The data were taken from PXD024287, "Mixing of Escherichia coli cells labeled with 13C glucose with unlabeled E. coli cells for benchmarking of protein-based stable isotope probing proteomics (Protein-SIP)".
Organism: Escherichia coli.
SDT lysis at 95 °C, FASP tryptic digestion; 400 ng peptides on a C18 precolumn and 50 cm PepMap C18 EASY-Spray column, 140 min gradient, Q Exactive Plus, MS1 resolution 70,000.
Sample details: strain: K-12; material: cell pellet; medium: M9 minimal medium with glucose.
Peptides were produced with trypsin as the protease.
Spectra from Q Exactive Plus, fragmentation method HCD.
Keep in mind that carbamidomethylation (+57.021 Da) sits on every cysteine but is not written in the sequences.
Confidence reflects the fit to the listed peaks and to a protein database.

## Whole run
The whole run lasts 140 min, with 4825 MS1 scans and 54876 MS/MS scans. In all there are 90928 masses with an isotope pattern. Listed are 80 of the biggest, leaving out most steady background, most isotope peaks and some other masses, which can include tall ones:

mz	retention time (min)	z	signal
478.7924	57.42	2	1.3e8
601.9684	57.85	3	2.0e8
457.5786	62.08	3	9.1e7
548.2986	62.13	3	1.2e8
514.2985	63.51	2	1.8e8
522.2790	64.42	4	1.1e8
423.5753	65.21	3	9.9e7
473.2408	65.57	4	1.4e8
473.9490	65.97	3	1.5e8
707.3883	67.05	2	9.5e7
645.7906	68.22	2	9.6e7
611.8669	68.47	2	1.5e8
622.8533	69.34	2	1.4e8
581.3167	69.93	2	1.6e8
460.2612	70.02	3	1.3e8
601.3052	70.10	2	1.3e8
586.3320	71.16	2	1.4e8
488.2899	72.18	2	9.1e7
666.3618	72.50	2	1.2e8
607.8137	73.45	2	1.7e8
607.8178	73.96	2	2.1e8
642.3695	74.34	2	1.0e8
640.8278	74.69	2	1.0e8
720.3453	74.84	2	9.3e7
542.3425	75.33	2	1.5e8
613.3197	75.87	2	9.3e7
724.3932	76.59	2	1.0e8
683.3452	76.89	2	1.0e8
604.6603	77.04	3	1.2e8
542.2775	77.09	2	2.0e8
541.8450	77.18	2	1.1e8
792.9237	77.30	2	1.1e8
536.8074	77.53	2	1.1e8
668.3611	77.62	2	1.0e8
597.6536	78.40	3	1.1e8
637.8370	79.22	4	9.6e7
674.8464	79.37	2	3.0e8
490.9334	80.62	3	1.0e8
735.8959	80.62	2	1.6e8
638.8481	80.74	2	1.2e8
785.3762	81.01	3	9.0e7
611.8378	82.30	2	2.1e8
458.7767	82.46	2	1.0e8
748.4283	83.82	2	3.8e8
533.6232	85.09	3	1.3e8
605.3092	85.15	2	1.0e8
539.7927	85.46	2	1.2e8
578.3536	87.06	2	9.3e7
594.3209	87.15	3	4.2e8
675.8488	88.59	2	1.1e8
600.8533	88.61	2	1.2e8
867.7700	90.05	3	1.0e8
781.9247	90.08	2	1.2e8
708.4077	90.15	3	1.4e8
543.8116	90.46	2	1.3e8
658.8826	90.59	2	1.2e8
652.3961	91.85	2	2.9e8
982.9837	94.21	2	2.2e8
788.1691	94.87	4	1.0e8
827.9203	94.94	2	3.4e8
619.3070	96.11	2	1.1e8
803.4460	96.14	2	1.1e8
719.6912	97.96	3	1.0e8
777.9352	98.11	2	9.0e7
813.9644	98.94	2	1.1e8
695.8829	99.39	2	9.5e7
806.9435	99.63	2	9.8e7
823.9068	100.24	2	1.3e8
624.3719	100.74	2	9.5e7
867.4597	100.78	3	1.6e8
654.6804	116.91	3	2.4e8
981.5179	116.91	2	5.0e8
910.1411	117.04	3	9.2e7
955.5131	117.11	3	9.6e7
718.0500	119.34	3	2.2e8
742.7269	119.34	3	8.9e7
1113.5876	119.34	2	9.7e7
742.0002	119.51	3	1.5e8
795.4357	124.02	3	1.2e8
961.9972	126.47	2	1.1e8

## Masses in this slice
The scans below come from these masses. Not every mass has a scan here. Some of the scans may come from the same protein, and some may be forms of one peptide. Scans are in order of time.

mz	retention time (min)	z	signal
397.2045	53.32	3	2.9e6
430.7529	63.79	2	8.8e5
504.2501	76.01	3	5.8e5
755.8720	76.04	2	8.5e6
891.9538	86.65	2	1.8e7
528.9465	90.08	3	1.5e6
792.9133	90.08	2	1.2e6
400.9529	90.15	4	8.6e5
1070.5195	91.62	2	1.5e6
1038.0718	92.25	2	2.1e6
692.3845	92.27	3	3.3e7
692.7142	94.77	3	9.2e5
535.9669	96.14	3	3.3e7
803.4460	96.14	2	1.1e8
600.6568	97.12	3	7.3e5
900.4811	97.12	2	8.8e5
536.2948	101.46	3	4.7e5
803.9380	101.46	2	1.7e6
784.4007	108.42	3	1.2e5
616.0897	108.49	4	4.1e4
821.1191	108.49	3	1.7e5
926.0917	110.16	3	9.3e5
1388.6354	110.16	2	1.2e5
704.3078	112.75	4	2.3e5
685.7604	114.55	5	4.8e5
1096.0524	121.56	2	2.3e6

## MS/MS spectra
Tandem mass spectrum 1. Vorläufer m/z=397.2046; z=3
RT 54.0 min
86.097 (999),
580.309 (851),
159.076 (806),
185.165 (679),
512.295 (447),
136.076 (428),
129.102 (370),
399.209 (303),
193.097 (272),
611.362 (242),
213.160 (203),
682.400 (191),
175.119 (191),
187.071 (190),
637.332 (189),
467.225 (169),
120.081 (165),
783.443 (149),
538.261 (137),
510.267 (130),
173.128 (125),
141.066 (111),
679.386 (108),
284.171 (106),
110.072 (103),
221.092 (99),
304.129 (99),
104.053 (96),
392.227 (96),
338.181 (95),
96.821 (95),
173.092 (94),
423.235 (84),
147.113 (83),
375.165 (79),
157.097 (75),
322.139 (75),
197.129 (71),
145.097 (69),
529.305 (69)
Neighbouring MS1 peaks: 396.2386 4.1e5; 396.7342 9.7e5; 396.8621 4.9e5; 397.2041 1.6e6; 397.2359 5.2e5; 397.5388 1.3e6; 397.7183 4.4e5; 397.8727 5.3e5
Best candidate: DAGYTAVISHR
Confidence in the match: 0.99
Other contenders: -
From: Enolase (eno, P0A6Q1)
Assignments: 86.097 = immonium L/I, 110.072 = immonium H, 136.076 = immonium Y, 145.097 = internal TA-CO, 159.076 = a2, 173.092 = internal TA, 175.119 = y1, 185.165 = internal VI-CO, 187.071 = b2, 193.097 = internal GY-CO, 213.160 = internal VI, 221.092 = internal GY, 304.129 = internal GYT-H2O, 322.139 = internal GYT, 338.181 = internal ISH, 392.227 = y7^2+, 399.209 = y3, 512.295 = y4, 611.362 = y5, 682.400 = y6, 783.443 = y7

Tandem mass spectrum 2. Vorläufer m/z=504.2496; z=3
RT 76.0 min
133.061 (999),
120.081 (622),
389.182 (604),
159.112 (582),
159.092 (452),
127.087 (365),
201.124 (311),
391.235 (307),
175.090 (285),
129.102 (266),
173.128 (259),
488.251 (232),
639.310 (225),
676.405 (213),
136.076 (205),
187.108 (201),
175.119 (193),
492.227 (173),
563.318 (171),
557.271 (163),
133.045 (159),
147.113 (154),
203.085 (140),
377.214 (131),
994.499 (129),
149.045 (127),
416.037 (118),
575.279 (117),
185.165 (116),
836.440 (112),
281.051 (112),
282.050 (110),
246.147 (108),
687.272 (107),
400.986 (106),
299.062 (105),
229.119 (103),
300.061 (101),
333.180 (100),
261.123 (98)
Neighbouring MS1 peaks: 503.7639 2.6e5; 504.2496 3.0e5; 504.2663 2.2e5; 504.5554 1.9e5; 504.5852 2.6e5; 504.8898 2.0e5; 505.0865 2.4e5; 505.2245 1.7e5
Best candidate: AMASGVSACLATPFK
Confidence in the match: 0.99
Other contenders: -
From: 3-oxoacyl-[acyl-carrier-protein] synthase 1 (fabB, P0A953)
Assignments: 120.081 = immonium F, 129.102 = y1-H2O, 133.045 = immonium C(cam), 147.113 = y1, 175.090 = a2, 203.085 = b2, 391.235 = y3, 563.318 = y5, 676.405 = y6, 836.440 = y7, 994.499 = y9

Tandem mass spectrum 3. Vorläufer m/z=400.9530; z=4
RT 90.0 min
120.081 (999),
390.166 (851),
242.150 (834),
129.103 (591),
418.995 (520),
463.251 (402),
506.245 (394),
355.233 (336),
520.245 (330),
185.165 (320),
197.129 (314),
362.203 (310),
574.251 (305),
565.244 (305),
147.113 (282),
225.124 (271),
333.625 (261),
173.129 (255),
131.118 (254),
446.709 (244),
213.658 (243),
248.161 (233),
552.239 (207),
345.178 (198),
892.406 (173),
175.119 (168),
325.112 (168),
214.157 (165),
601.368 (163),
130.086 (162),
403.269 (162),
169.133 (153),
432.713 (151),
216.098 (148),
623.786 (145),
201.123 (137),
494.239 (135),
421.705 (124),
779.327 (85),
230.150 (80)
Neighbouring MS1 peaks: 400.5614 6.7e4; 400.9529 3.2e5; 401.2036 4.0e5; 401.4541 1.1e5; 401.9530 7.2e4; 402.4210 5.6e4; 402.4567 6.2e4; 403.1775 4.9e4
Best candidate: IQLVGDDLFVTNTK + a calcium ion in place of two protons (+37.947 Da) (site open)
Confidence in the match: 0.90
Other contenders: -
From: Enolase (eno, P0A6Q1)
Assignments: 120.081 = immonium F, 129.103 = y1-H2O, 130.086 = y1-NH3, 147.113 = y1, 173.129 = internal VT-CO, 201.123 = internal VT, 214.157 = a2, 216.098 = internal TN, 225.124 = b2-NH3, 230.150 = y2-H2O, 242.150 = b2, 248.161 = y2, 345.178 = y3-NH3, 355.233 = b3, 362.203 = y3, 463.251 = y4, 565.244 = y10-H2O^2+, 574.251 = y10^2+, 623.786 = y11^2+, 779.327 = b7, 892.406 = b8

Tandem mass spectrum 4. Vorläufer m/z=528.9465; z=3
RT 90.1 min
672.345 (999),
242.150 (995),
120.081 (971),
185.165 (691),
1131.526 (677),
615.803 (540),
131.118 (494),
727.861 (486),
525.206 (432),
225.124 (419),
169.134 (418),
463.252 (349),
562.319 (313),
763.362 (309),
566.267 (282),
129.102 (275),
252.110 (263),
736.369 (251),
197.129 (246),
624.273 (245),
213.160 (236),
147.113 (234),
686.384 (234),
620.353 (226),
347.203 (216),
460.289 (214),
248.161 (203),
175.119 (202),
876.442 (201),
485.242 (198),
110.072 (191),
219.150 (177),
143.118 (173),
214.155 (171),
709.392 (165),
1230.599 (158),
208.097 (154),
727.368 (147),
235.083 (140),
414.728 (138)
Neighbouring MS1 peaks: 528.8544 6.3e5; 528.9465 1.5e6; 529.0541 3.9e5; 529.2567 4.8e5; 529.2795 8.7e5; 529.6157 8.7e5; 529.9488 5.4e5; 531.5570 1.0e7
Relative to scan 3, the neutral mass is about 15.97 Da lighter. Recurring here: scan 3's b2, y1, y2 and y4. Shifted by that mass, divided by the ion's charge: scan 3's b7 to 763.362, b8 to 876.442, y10^2+ to 566.267, y11^2+ to 615.803.
Best candidate: IQLVGDDLFVTNTK with a sodium ion in place of a proton (+21.982 Da) (unlocalised)
Confidence in the match: 0.90
Other contenders: -
From: Enolase (eno, P0A6Q1)
Assignments: 120.081 = immonium F, 129.102 = y1-H2O, 147.113 = y1, 185.165 = internal LV-CO, 213.160 = internal LV, 214.155 = a2, 225.124 = b2-NH3, 242.150 = b2, 248.161 = y2, 463.252 = y4, 562.319 = y5, 566.267 = y10^2+, 615.803 = y11^2+, 672.345 = y12^2+, 709.392 = y6, 727.368 = y13-H2O^2+, 727.861 = y13-NH3^2+, 736.369 = y13^2+, 763.362 = b7, 876.442 = b8, 1131.526 = y10, 1230.599 = y11

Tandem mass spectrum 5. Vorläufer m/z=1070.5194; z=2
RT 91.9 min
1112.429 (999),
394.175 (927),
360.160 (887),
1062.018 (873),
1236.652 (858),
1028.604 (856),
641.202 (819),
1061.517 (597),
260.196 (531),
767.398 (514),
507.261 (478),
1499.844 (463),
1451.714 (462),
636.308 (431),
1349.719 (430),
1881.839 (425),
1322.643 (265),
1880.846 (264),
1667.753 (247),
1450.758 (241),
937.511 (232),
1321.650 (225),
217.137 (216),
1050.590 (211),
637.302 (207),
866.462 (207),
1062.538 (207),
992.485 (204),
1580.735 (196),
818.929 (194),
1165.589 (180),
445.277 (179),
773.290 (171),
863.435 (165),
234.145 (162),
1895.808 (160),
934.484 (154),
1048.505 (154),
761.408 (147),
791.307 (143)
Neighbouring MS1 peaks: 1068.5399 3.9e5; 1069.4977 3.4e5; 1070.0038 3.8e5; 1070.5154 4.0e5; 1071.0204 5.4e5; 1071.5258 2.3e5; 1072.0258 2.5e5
Best candidate: unidentified

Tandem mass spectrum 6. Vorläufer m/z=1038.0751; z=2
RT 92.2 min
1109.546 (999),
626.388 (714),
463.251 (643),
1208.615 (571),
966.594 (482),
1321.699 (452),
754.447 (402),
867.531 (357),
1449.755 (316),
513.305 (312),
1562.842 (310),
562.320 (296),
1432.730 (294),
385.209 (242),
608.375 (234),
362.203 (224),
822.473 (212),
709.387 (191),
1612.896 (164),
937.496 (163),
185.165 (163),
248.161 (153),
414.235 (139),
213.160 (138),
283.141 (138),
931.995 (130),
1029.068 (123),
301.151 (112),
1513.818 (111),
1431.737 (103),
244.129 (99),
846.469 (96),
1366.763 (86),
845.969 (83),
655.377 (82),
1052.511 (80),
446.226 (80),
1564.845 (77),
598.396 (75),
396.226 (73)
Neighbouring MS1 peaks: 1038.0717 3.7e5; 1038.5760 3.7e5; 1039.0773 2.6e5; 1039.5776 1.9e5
Relative to scan 3, this peptide measures about 474.35 Da heavier. Recurring here: that scan's y2, y3 and y4. Moved by the same mass: scan 3's b8 to 1366.763 (b13 here).
Best candidate: VLGDKIQLVGDDLFVTNTK
Confidence in the match: 0.99
Other contenders: -
From: Enolase (eno, P0A6Q1)
Assignments: 185.165 = a2, 213.160 = b2, 244.129 = internal DK, 248.161 = y2, 301.151 = internal GDK, 362.203 = y3, 385.209 = b4, 414.235 = internal LGDK, 446.226 = y4-NH3, 463.251 = y4, 513.305 = b5, 562.320 = y5, 598.396 = a6, 608.375 = b6-H2O, 626.388 = b6, 709.387 = y6, 754.447 = b7, 822.473 = y7, 845.969 = y15^2+, 846.469 = y15^2+ iso1, 867.531 = b8, 931.995 = y17^2+, 937.496 = y8, 966.594 = b9, 1029.068 = parent-H2O^2+, 1109.546 = y10, 1208.615 = y11, 1321.699 = y12, 1366.763 = b13, 1431.737 = y13-H2O, 1432.730 = y13-NH3, 1449.755 = y13, 1513.818 = b14, 1562.842 = y14, 1612.896 = b15

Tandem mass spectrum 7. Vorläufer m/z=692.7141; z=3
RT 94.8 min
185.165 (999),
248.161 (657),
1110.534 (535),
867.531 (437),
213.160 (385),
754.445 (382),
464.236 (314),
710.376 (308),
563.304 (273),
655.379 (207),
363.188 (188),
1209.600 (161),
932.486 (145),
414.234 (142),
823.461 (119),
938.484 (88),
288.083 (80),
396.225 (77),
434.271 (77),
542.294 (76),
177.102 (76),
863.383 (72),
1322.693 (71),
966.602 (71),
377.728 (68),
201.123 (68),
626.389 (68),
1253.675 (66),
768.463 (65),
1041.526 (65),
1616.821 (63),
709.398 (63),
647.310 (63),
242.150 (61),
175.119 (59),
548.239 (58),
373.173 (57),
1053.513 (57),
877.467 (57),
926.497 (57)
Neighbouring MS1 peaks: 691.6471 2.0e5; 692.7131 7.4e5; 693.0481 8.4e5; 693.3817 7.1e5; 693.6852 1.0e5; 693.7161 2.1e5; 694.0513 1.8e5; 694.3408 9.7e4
Relative to scan 6, this peptide measures about 0.98 Da heavier. The peaks in common include that scan's b2, b6, b7, b8, b9 and y2. Moved by the same mass: scan 6's y3 to 363.188, y4 to 464.236, y5 to 563.304, y6 to 710.376, y7 to 823.461.
Best candidate: VLGDKIQLVGDDLFVTN[+0.9840]TK
Confidence in the match: 0.99
Other contenders: -
From: Enolase (eno, P0A6Q1)
Assignments: 185.165 = a2, 201.123 = internal VT, 213.160 = b2, 242.150 = internal IQ, 248.161 = y2, 288.083 = internal GDD, 363.188 = y3, 377.728 = b7^2+, 414.234 = internal LGDK, 434.271 = b8^2+, 464.236 = y4, 563.304 = y5, 626.389 = b6, 710.376 = y6, 754.445 = b7, 823.461 = y7, 867.531 = b8, 932.486 = y17^2+, 938.484 = y8, 966.602 = b9, 1053.513 = y9, 1110.534 = y10, 1209.600 = y11, 1253.675 = b12, 1322.693 = y12

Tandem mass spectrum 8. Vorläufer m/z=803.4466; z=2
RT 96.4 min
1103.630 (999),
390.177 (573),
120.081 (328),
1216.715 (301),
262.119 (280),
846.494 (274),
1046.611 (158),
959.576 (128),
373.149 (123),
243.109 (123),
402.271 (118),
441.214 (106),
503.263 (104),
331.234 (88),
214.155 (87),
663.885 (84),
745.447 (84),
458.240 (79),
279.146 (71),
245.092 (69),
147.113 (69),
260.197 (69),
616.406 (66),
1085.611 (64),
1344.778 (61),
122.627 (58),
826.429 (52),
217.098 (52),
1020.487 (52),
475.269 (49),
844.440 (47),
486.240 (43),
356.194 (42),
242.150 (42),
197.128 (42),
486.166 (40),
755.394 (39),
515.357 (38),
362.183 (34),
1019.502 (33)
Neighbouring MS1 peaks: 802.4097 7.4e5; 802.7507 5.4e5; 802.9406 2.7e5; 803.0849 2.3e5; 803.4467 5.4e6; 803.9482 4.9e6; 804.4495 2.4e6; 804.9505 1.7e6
Best candidate: FNQIGSLTETLAAIK
Confidence in the match: 0.99
Other contenders: -
From: Enolase (eno, P0A6Q1)
Assignments: 120.081 = immonium F, 147.113 = y1, 214.155 = internal QI-CO, 242.150 = internal QI, 243.109 = internal NQ, 245.092 = b2-NH3, 260.197 = y2, 262.119 = b2, 331.234 = y3, 356.194 = internal NQI, 362.183 = a3, 373.149 = b3-NH3, 390.177 = b3, 402.271 = y4, 475.269 = a4, 486.240 = b4-NH3, 503.263 = b4, 515.357 = y5, 616.406 = y6, 663.885 = y13-H2O^2+, 745.447 = y7, 846.494 = y8, 959.576 = y9, 1046.611 = y10, 1085.611 = y11-H2O, 1103.630 = y11, 1216.715 = y12, 1344.778 = y13

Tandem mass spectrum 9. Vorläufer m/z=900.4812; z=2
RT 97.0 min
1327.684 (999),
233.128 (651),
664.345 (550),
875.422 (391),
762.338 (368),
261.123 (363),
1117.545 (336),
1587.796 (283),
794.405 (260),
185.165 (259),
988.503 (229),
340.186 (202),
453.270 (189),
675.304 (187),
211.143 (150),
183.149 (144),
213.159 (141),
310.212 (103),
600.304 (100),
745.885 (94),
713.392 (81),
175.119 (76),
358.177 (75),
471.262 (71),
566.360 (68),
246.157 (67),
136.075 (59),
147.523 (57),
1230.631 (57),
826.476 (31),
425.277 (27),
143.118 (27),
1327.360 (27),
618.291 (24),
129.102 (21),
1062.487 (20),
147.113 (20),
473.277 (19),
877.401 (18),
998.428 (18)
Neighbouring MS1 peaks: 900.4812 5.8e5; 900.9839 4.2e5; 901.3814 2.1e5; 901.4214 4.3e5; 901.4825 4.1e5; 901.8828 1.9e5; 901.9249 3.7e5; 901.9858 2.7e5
Best candidate: VIPYPIEIISGNEEAR
Confidence in the match: 0.99
Other contenders: -
From: Exopolyphosphatase (ppx, P0AFL8)
Assignments: 136.075 = immonium Y, 175.119 = y1, 183.149 = internal IP-CO, 185.165 = a2, 211.143 = internal IP, 213.159 = b2, 233.128 = internal PY-CO, 246.157 = y2, 261.123 = internal PY, 310.212 = b3, 340.186 = internal PIE, 358.177 = internal PYP, 453.270 = internal PIEI, 471.262 = internal IPYP, 473.277 = b4, 600.304 = internal PYPIE, 664.345 = y12^2+, 675.304 = y6, 745.885 = y13^2+, 762.338 = y7, 794.405 = y14^2+, 875.422 = y8, 988.503 = y9, 1117.545 = y10, 1230.631 = y11, 1327.684 = y12, 1587.796 = y14

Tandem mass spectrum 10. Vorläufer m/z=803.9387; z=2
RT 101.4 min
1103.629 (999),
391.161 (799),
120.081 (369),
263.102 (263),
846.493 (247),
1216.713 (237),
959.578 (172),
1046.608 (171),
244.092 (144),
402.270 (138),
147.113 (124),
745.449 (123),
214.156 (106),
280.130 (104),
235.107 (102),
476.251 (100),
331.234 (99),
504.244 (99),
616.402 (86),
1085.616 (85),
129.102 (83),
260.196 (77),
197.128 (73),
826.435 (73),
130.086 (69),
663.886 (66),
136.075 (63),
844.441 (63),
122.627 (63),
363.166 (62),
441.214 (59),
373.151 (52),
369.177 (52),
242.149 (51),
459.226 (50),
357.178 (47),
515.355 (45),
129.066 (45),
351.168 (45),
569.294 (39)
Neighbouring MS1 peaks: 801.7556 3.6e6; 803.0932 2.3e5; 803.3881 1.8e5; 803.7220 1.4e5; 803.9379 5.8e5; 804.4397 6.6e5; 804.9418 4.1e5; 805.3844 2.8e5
Compared with scan 8, this peptide measures about 0.98 Da heavier. The peaks in common include scan 8's y5, y6, y7, y8, y9, y10, y11 and y12. Moved by the same mass: scan 8's b2 to 263.102, b3 to 391.161, b4 to 504.244.
Best candidate: FN[+0.9840]QIGSLTETLAAIK
Confidence in the match: 0.98
Other contenders: -
From: Enolase (eno, P0A6Q1)
Assignments: 120.081 = immonium F, 129.102 = y1-H2O, 130.086 = y1-NH3, 147.113 = y1, 214.156 = internal QI-CO, 235.107 = a2, 242.149 = internal QI, 244.092 = internal N[+0.9840]Q, 260.196 = y2, 263.102 = b2, 331.234 = y3, 357.178 = internal N[+0.9840]QI, 363.166 = a3, 373.151 = b3-H2O, 391.161 = b3, 402.270 = y4, 476.251 = a4, 504.244 = b4, 515.355 = y5, 616.402 = y6, 663.886 = y13-H2O^2+, 745.449 = y7, 846.493 = y8, 959.578 = y9, 1046.608 = y10, 1085.616 = y11-H2O, 1103.629 = y11, 1216.713 = y12

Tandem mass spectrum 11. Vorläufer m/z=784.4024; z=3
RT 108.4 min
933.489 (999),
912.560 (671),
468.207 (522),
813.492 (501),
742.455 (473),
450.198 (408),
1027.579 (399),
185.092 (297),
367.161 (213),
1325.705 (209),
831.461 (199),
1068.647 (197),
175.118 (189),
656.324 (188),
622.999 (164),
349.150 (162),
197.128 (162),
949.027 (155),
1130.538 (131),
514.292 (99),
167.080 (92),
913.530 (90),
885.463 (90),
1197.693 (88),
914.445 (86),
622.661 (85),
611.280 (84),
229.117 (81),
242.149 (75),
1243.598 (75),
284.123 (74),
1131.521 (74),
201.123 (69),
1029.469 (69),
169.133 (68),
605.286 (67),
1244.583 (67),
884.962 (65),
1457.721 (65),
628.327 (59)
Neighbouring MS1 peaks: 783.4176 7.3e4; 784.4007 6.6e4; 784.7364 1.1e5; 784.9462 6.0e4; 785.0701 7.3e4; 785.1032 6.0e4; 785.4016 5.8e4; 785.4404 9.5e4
Best candidate: [-17.0265]-QATTTPPTLTLITDDSHWTLR
Confidence in the match: 0.90
Other contenders: -
From: Exopolyphosphatase (ppx, P0AFL8)
Assignments: 175.118 = y1, 284.123 = b3, 367.161 = b4-H2O, 468.207 = b5-H2O, 884.962 = y15^2+, 885.463 = y15^2+ iso1, 914.445 = y7, 933.489 = y16^2+, 1029.469 = y8, 1243.598 = y10, 1457.721 = y12

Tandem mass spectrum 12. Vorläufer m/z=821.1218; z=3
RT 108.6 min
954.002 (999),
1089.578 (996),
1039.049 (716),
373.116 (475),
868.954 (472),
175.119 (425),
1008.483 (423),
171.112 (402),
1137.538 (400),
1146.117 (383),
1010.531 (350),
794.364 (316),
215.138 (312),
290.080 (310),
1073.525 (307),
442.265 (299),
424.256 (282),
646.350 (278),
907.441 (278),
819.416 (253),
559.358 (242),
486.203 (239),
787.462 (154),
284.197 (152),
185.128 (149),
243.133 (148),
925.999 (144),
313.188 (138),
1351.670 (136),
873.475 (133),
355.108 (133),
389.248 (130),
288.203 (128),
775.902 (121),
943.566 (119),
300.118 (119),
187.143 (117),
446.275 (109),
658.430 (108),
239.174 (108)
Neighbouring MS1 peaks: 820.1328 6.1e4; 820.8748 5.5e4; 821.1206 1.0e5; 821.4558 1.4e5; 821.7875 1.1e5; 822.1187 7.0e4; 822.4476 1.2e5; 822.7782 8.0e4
Best candidate: AVITGLGIVSSIGNNQQEVLASLR plus a sodium ion in place of a proton (+21.982 Da), site not determined
Confidence in the match: 0.90
Other contenders: -
From: 3-oxoacyl-[acyl-carrier-protein] synthase 1 (fabB, P0A953)
Assignments: 171.112 = b2, 175.119 = y1, 185.128 = internal LA, 187.143 = internal IT-CO, 215.138 = internal IT, 284.197 = b3, 288.203 = y2, 424.256 = b5-H2O, 442.265 = b5, 446.275 = y4, 559.358 = y5, 658.430 = y6, 775.902 = y14^2+, 819.416 = y15^2+, 868.954 = y16^2+, 954.002 = y18^2+, 1010.531 = y19^2+, 1039.049 = y20^2+, 1089.578 = y21^2+, 1146.117 = y22^2+

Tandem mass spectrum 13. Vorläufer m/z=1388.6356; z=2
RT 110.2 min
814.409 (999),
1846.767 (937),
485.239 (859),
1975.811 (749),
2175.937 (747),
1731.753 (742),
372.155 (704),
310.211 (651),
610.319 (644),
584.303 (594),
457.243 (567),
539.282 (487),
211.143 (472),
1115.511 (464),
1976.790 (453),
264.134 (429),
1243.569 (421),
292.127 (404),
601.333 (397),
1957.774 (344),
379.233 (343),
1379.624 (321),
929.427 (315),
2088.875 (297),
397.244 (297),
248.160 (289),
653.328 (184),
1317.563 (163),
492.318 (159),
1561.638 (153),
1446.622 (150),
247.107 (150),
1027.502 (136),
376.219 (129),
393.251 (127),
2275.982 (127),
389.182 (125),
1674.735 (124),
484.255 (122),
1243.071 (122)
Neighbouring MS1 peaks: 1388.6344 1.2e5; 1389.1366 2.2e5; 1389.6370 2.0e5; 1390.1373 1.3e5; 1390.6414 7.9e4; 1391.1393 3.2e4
Best candidate: QYPIVSIEDGLDESDWDGFAYQTK
Confidence in the match: 0.99
Other contenders: -
From: Enolase (eno, P0A6Q1)
Assignments: 211.143 = internal PI, 248.160 = y2, 264.134 = a2, 292.127 = b2, 310.211 = internal PIV, 372.155 = b3-NH3, 376.219 = y3, 389.182 = b3, 397.244 = internal PIVS, 484.255 = b4-H2O, 485.239 = b4-NH3, 539.282 = y4, 584.303 = b5-NH3, 601.333 = b5, 610.319 = y5, 814.409 = y7, 929.427 = y8, 1027.502 = b9-H2O, 1115.511 = y9, 1243.071 = y22^2+, 1317.563 = y11, 1379.624 = parent-H2O^2+, 1446.622 = y12, 1561.638 = y13, 1674.735 = y14, 1731.753 = y15, 1846.767 = y16, 1975.811 = y17, 2088.875 = y18, 2175.937 = y19

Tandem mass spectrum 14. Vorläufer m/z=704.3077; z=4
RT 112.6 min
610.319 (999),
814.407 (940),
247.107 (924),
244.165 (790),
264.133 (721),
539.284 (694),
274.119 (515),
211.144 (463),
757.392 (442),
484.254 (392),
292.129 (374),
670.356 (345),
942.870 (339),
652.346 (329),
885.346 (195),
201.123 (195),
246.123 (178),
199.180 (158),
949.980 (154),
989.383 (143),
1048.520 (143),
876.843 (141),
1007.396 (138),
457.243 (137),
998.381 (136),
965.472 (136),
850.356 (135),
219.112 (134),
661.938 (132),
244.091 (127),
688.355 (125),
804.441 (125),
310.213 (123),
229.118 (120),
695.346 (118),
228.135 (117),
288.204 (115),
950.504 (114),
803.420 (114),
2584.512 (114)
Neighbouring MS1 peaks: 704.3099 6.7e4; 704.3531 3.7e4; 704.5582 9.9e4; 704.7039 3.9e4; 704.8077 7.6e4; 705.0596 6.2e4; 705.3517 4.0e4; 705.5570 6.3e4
Best candidate: QYPIVSIEDGLDESDWDGFAYQTK plus a calcium ion in place of two protons (+37.947 Da), site not determined
Confidence in the match: 0.40
Other contenders: -
From: Enolase (eno, P0A6Q1), if the peptide is right
Assignments: 201.123 = internal SI, 211.144 = internal PI, 219.112 = internal FA, 229.118 = internal LD, 264.133 = a2, 274.119 = b2-H2O, 292.129 = b2, 310.213 = internal PIV, 484.254 = b4-H2O, 539.284 = y4, 610.319 = y5, 670.356 = b6-H2O, 688.355 = b6, 757.392 = y6, 814.407 = y7, 876.843 = y15-NH3^2+, 885.346 = y15^2+, 942.870 = y16^2+, 998.381 = y17-H2O^2+, 1007.396 = y17^2+

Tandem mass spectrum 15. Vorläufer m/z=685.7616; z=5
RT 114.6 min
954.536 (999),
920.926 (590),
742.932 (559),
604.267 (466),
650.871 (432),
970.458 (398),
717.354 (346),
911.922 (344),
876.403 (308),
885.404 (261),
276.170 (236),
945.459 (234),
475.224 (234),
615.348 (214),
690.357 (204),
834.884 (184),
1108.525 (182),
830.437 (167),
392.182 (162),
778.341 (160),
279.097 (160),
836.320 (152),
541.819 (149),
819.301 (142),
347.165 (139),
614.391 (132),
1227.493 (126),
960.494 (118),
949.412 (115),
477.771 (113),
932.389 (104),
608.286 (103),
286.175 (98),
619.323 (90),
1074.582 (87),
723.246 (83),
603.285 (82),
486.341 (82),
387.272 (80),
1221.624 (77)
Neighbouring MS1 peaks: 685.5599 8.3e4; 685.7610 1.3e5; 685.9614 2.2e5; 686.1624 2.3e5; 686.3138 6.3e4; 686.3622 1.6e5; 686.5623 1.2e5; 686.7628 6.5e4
Best candidate: GSMDAHEVNSLREEITAVLAAFKPQDQVVLR at M+1
Confidence in the match: 0.90
Other contenders: -
From: Probable protease SohB (sohB, P0AG14)
Assignments: 276.170 = internal FK, 286.175 = internal ITA, 387.272 = y3, 477.771 = y8^2+, 486.341 = y4, 541.819 = y9^2+, 614.391 = y5, 615.348 = y10^2+, 650.871 = y11^2+, 742.932 = y13^2+, 778.341 = b14^2+, 834.884 = b15^2+, 876.403 = b16-H2O^2+, 885.404 = b16^2+, 911.922 = b17-H2O^2+, 920.926 = b17^2+, 954.536 = y8, 970.458 = b18^2+

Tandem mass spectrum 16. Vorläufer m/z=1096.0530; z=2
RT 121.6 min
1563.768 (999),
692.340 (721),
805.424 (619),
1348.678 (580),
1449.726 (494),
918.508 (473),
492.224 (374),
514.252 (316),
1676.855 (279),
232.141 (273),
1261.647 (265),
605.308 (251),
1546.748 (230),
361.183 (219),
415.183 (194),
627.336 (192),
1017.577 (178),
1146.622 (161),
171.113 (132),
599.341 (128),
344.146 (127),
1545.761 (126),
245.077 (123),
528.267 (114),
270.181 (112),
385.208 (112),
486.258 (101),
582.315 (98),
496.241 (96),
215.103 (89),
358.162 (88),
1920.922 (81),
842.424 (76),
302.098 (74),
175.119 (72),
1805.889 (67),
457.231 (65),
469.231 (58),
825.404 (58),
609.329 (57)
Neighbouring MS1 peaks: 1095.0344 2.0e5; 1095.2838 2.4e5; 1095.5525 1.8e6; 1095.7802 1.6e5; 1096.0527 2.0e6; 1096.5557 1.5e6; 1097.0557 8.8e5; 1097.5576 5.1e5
Best candidate: GLVDEINTSDEVILSLMEGR at M+1
Confidence in the match: 0.99
Other contenders: -
From: Probable protease SohB (sohB, P0AG14)
Assignments: 171.113 = b2, 175.119 = y1, 215.103 = internal VD, 232.141 = y2, 245.077 = internal DE, 270.181 = b3, 344.146 = internal VDE, 358.162 = internal DEI, 361.183 = y3, 385.208 = b4, 457.231 = internal LVDE, 486.258 = a5, 492.224 = y4, 496.241 = b5-H2O, 514.252 = b5, 599.341 = a6, 605.308 = y5, 609.329 = b6-H2O, 627.336 = b6, 692.340 = y6, 805.424 = y7, 825.404 = b8-NH3, 842.424 = b8, 918.508 = y8, 1017.577 = y9, 1146.622 = y10, 1261.647 = y11, 1348.678 = y12, 1449.726 = y13, 1545.761 = y14-H2O, 1546.748 = y14-NH3, 1563.768 = y14, 1676.855 = y15, 1805.889 = y16, 1920.922 = y17

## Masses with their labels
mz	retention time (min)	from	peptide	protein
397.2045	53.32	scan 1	DAGYTAVISHR	eno
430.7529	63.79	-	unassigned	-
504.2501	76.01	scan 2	AMASGVSACLATPFK	fabB
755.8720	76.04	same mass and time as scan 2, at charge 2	AMASGVSACLATPFK	fabB
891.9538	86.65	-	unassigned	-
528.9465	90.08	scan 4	IQLVGDDLFVTNTK with a sodium ion in place of a proton (+21.982 Da) (unlocalised)	eno
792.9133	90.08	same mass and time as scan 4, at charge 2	IQLVGDDLFVTNTK, carrying a sodium ion in place of a proton (+21.982 Da) at an undetermined site	eno
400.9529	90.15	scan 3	IQLVGDDLFVTNTK and a calcium ion in place of two protons (+37.947 Da), position not fixed by the fragments	eno
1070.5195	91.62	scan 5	unassigned	-
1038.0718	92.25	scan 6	VLGDKIQLVGDDLFVTNTK	eno
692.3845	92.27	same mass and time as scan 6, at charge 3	VLGDKIQLVGDDLFVTNTK	eno
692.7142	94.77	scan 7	VLGDKIQLVGDDLFVTN[+0.9840]TK	eno
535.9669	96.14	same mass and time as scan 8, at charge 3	FNQIGSLTETLAAIK	eno
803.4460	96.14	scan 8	FNQIGSLTETLAAIK	eno
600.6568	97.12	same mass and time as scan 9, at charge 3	VIPYPIEIISGNEEAR	ppx
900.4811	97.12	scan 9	VIPYPIEIISGNEEAR	ppx
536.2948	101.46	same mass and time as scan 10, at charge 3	FN[+0.9840]QIGSLTETLAAIK	eno
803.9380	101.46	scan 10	FN[+0.9840]QIGSLTETLAAIK	eno
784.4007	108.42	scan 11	[-17.0265]-QATTTPPTLTLITDDSHWTLR	ppx
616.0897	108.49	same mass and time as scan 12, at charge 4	AVITGLGIVSSIGNNQQEVLASLR and a sodium ion in place of a proton (+21.982 Da), position not fixed by the fragments	fabB
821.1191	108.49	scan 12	AVITGLGIVSSIGNNQQEVLASLR with a sodium ion in place of a proton (+21.982 Da); the site is not settled	fabB
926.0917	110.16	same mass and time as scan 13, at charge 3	QYPIVSIEDGLDESDWDGFAYQTK	eno
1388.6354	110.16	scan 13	QYPIVSIEDGLDESDWDGFAYQTK	eno
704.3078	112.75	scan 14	QYPIVSIEDGLDESDWDGFAYQTK, carrying a calcium ion in place of two protons (+37.947 Da) at an undetermined site (only a guess)	eno, if the peptide is right
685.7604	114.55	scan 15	GSMDAHEVNSLREEITAVLAAFKPQDQVVLR at M+1	sohB
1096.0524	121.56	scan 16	GLVDEINTSDEVILSLMEGR at M+1	sohB

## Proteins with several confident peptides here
- Scans 1, 3, 4, 6, 7, 8, 10 and 13: 5 peptides of Enolase (eno, P0A6Q1). These scans cover residues 283-325, 343-357 and 361-371 of its 432 residues. Scan 14 may belong here too.
- Scans 2 and 12: 2 peptides of 3-oxoacyl-[acyl-carrier-protein] synthase 1 (fabB, P0A953). These scans cover residues 4-27 and 137-151 of its 406 residues.
- Scans 9 and 11: 2 peptides of Exopolyphosphatase (ppx, P0AFL8). These scans cover residues 108-123 and 450-470 of its 513 residues.
- Scans 15 and 16: 2 peptides of Probable protease SohB (sohB, P0AG14). These scans cover residues 110-140 and 289-308 of its 349 residues.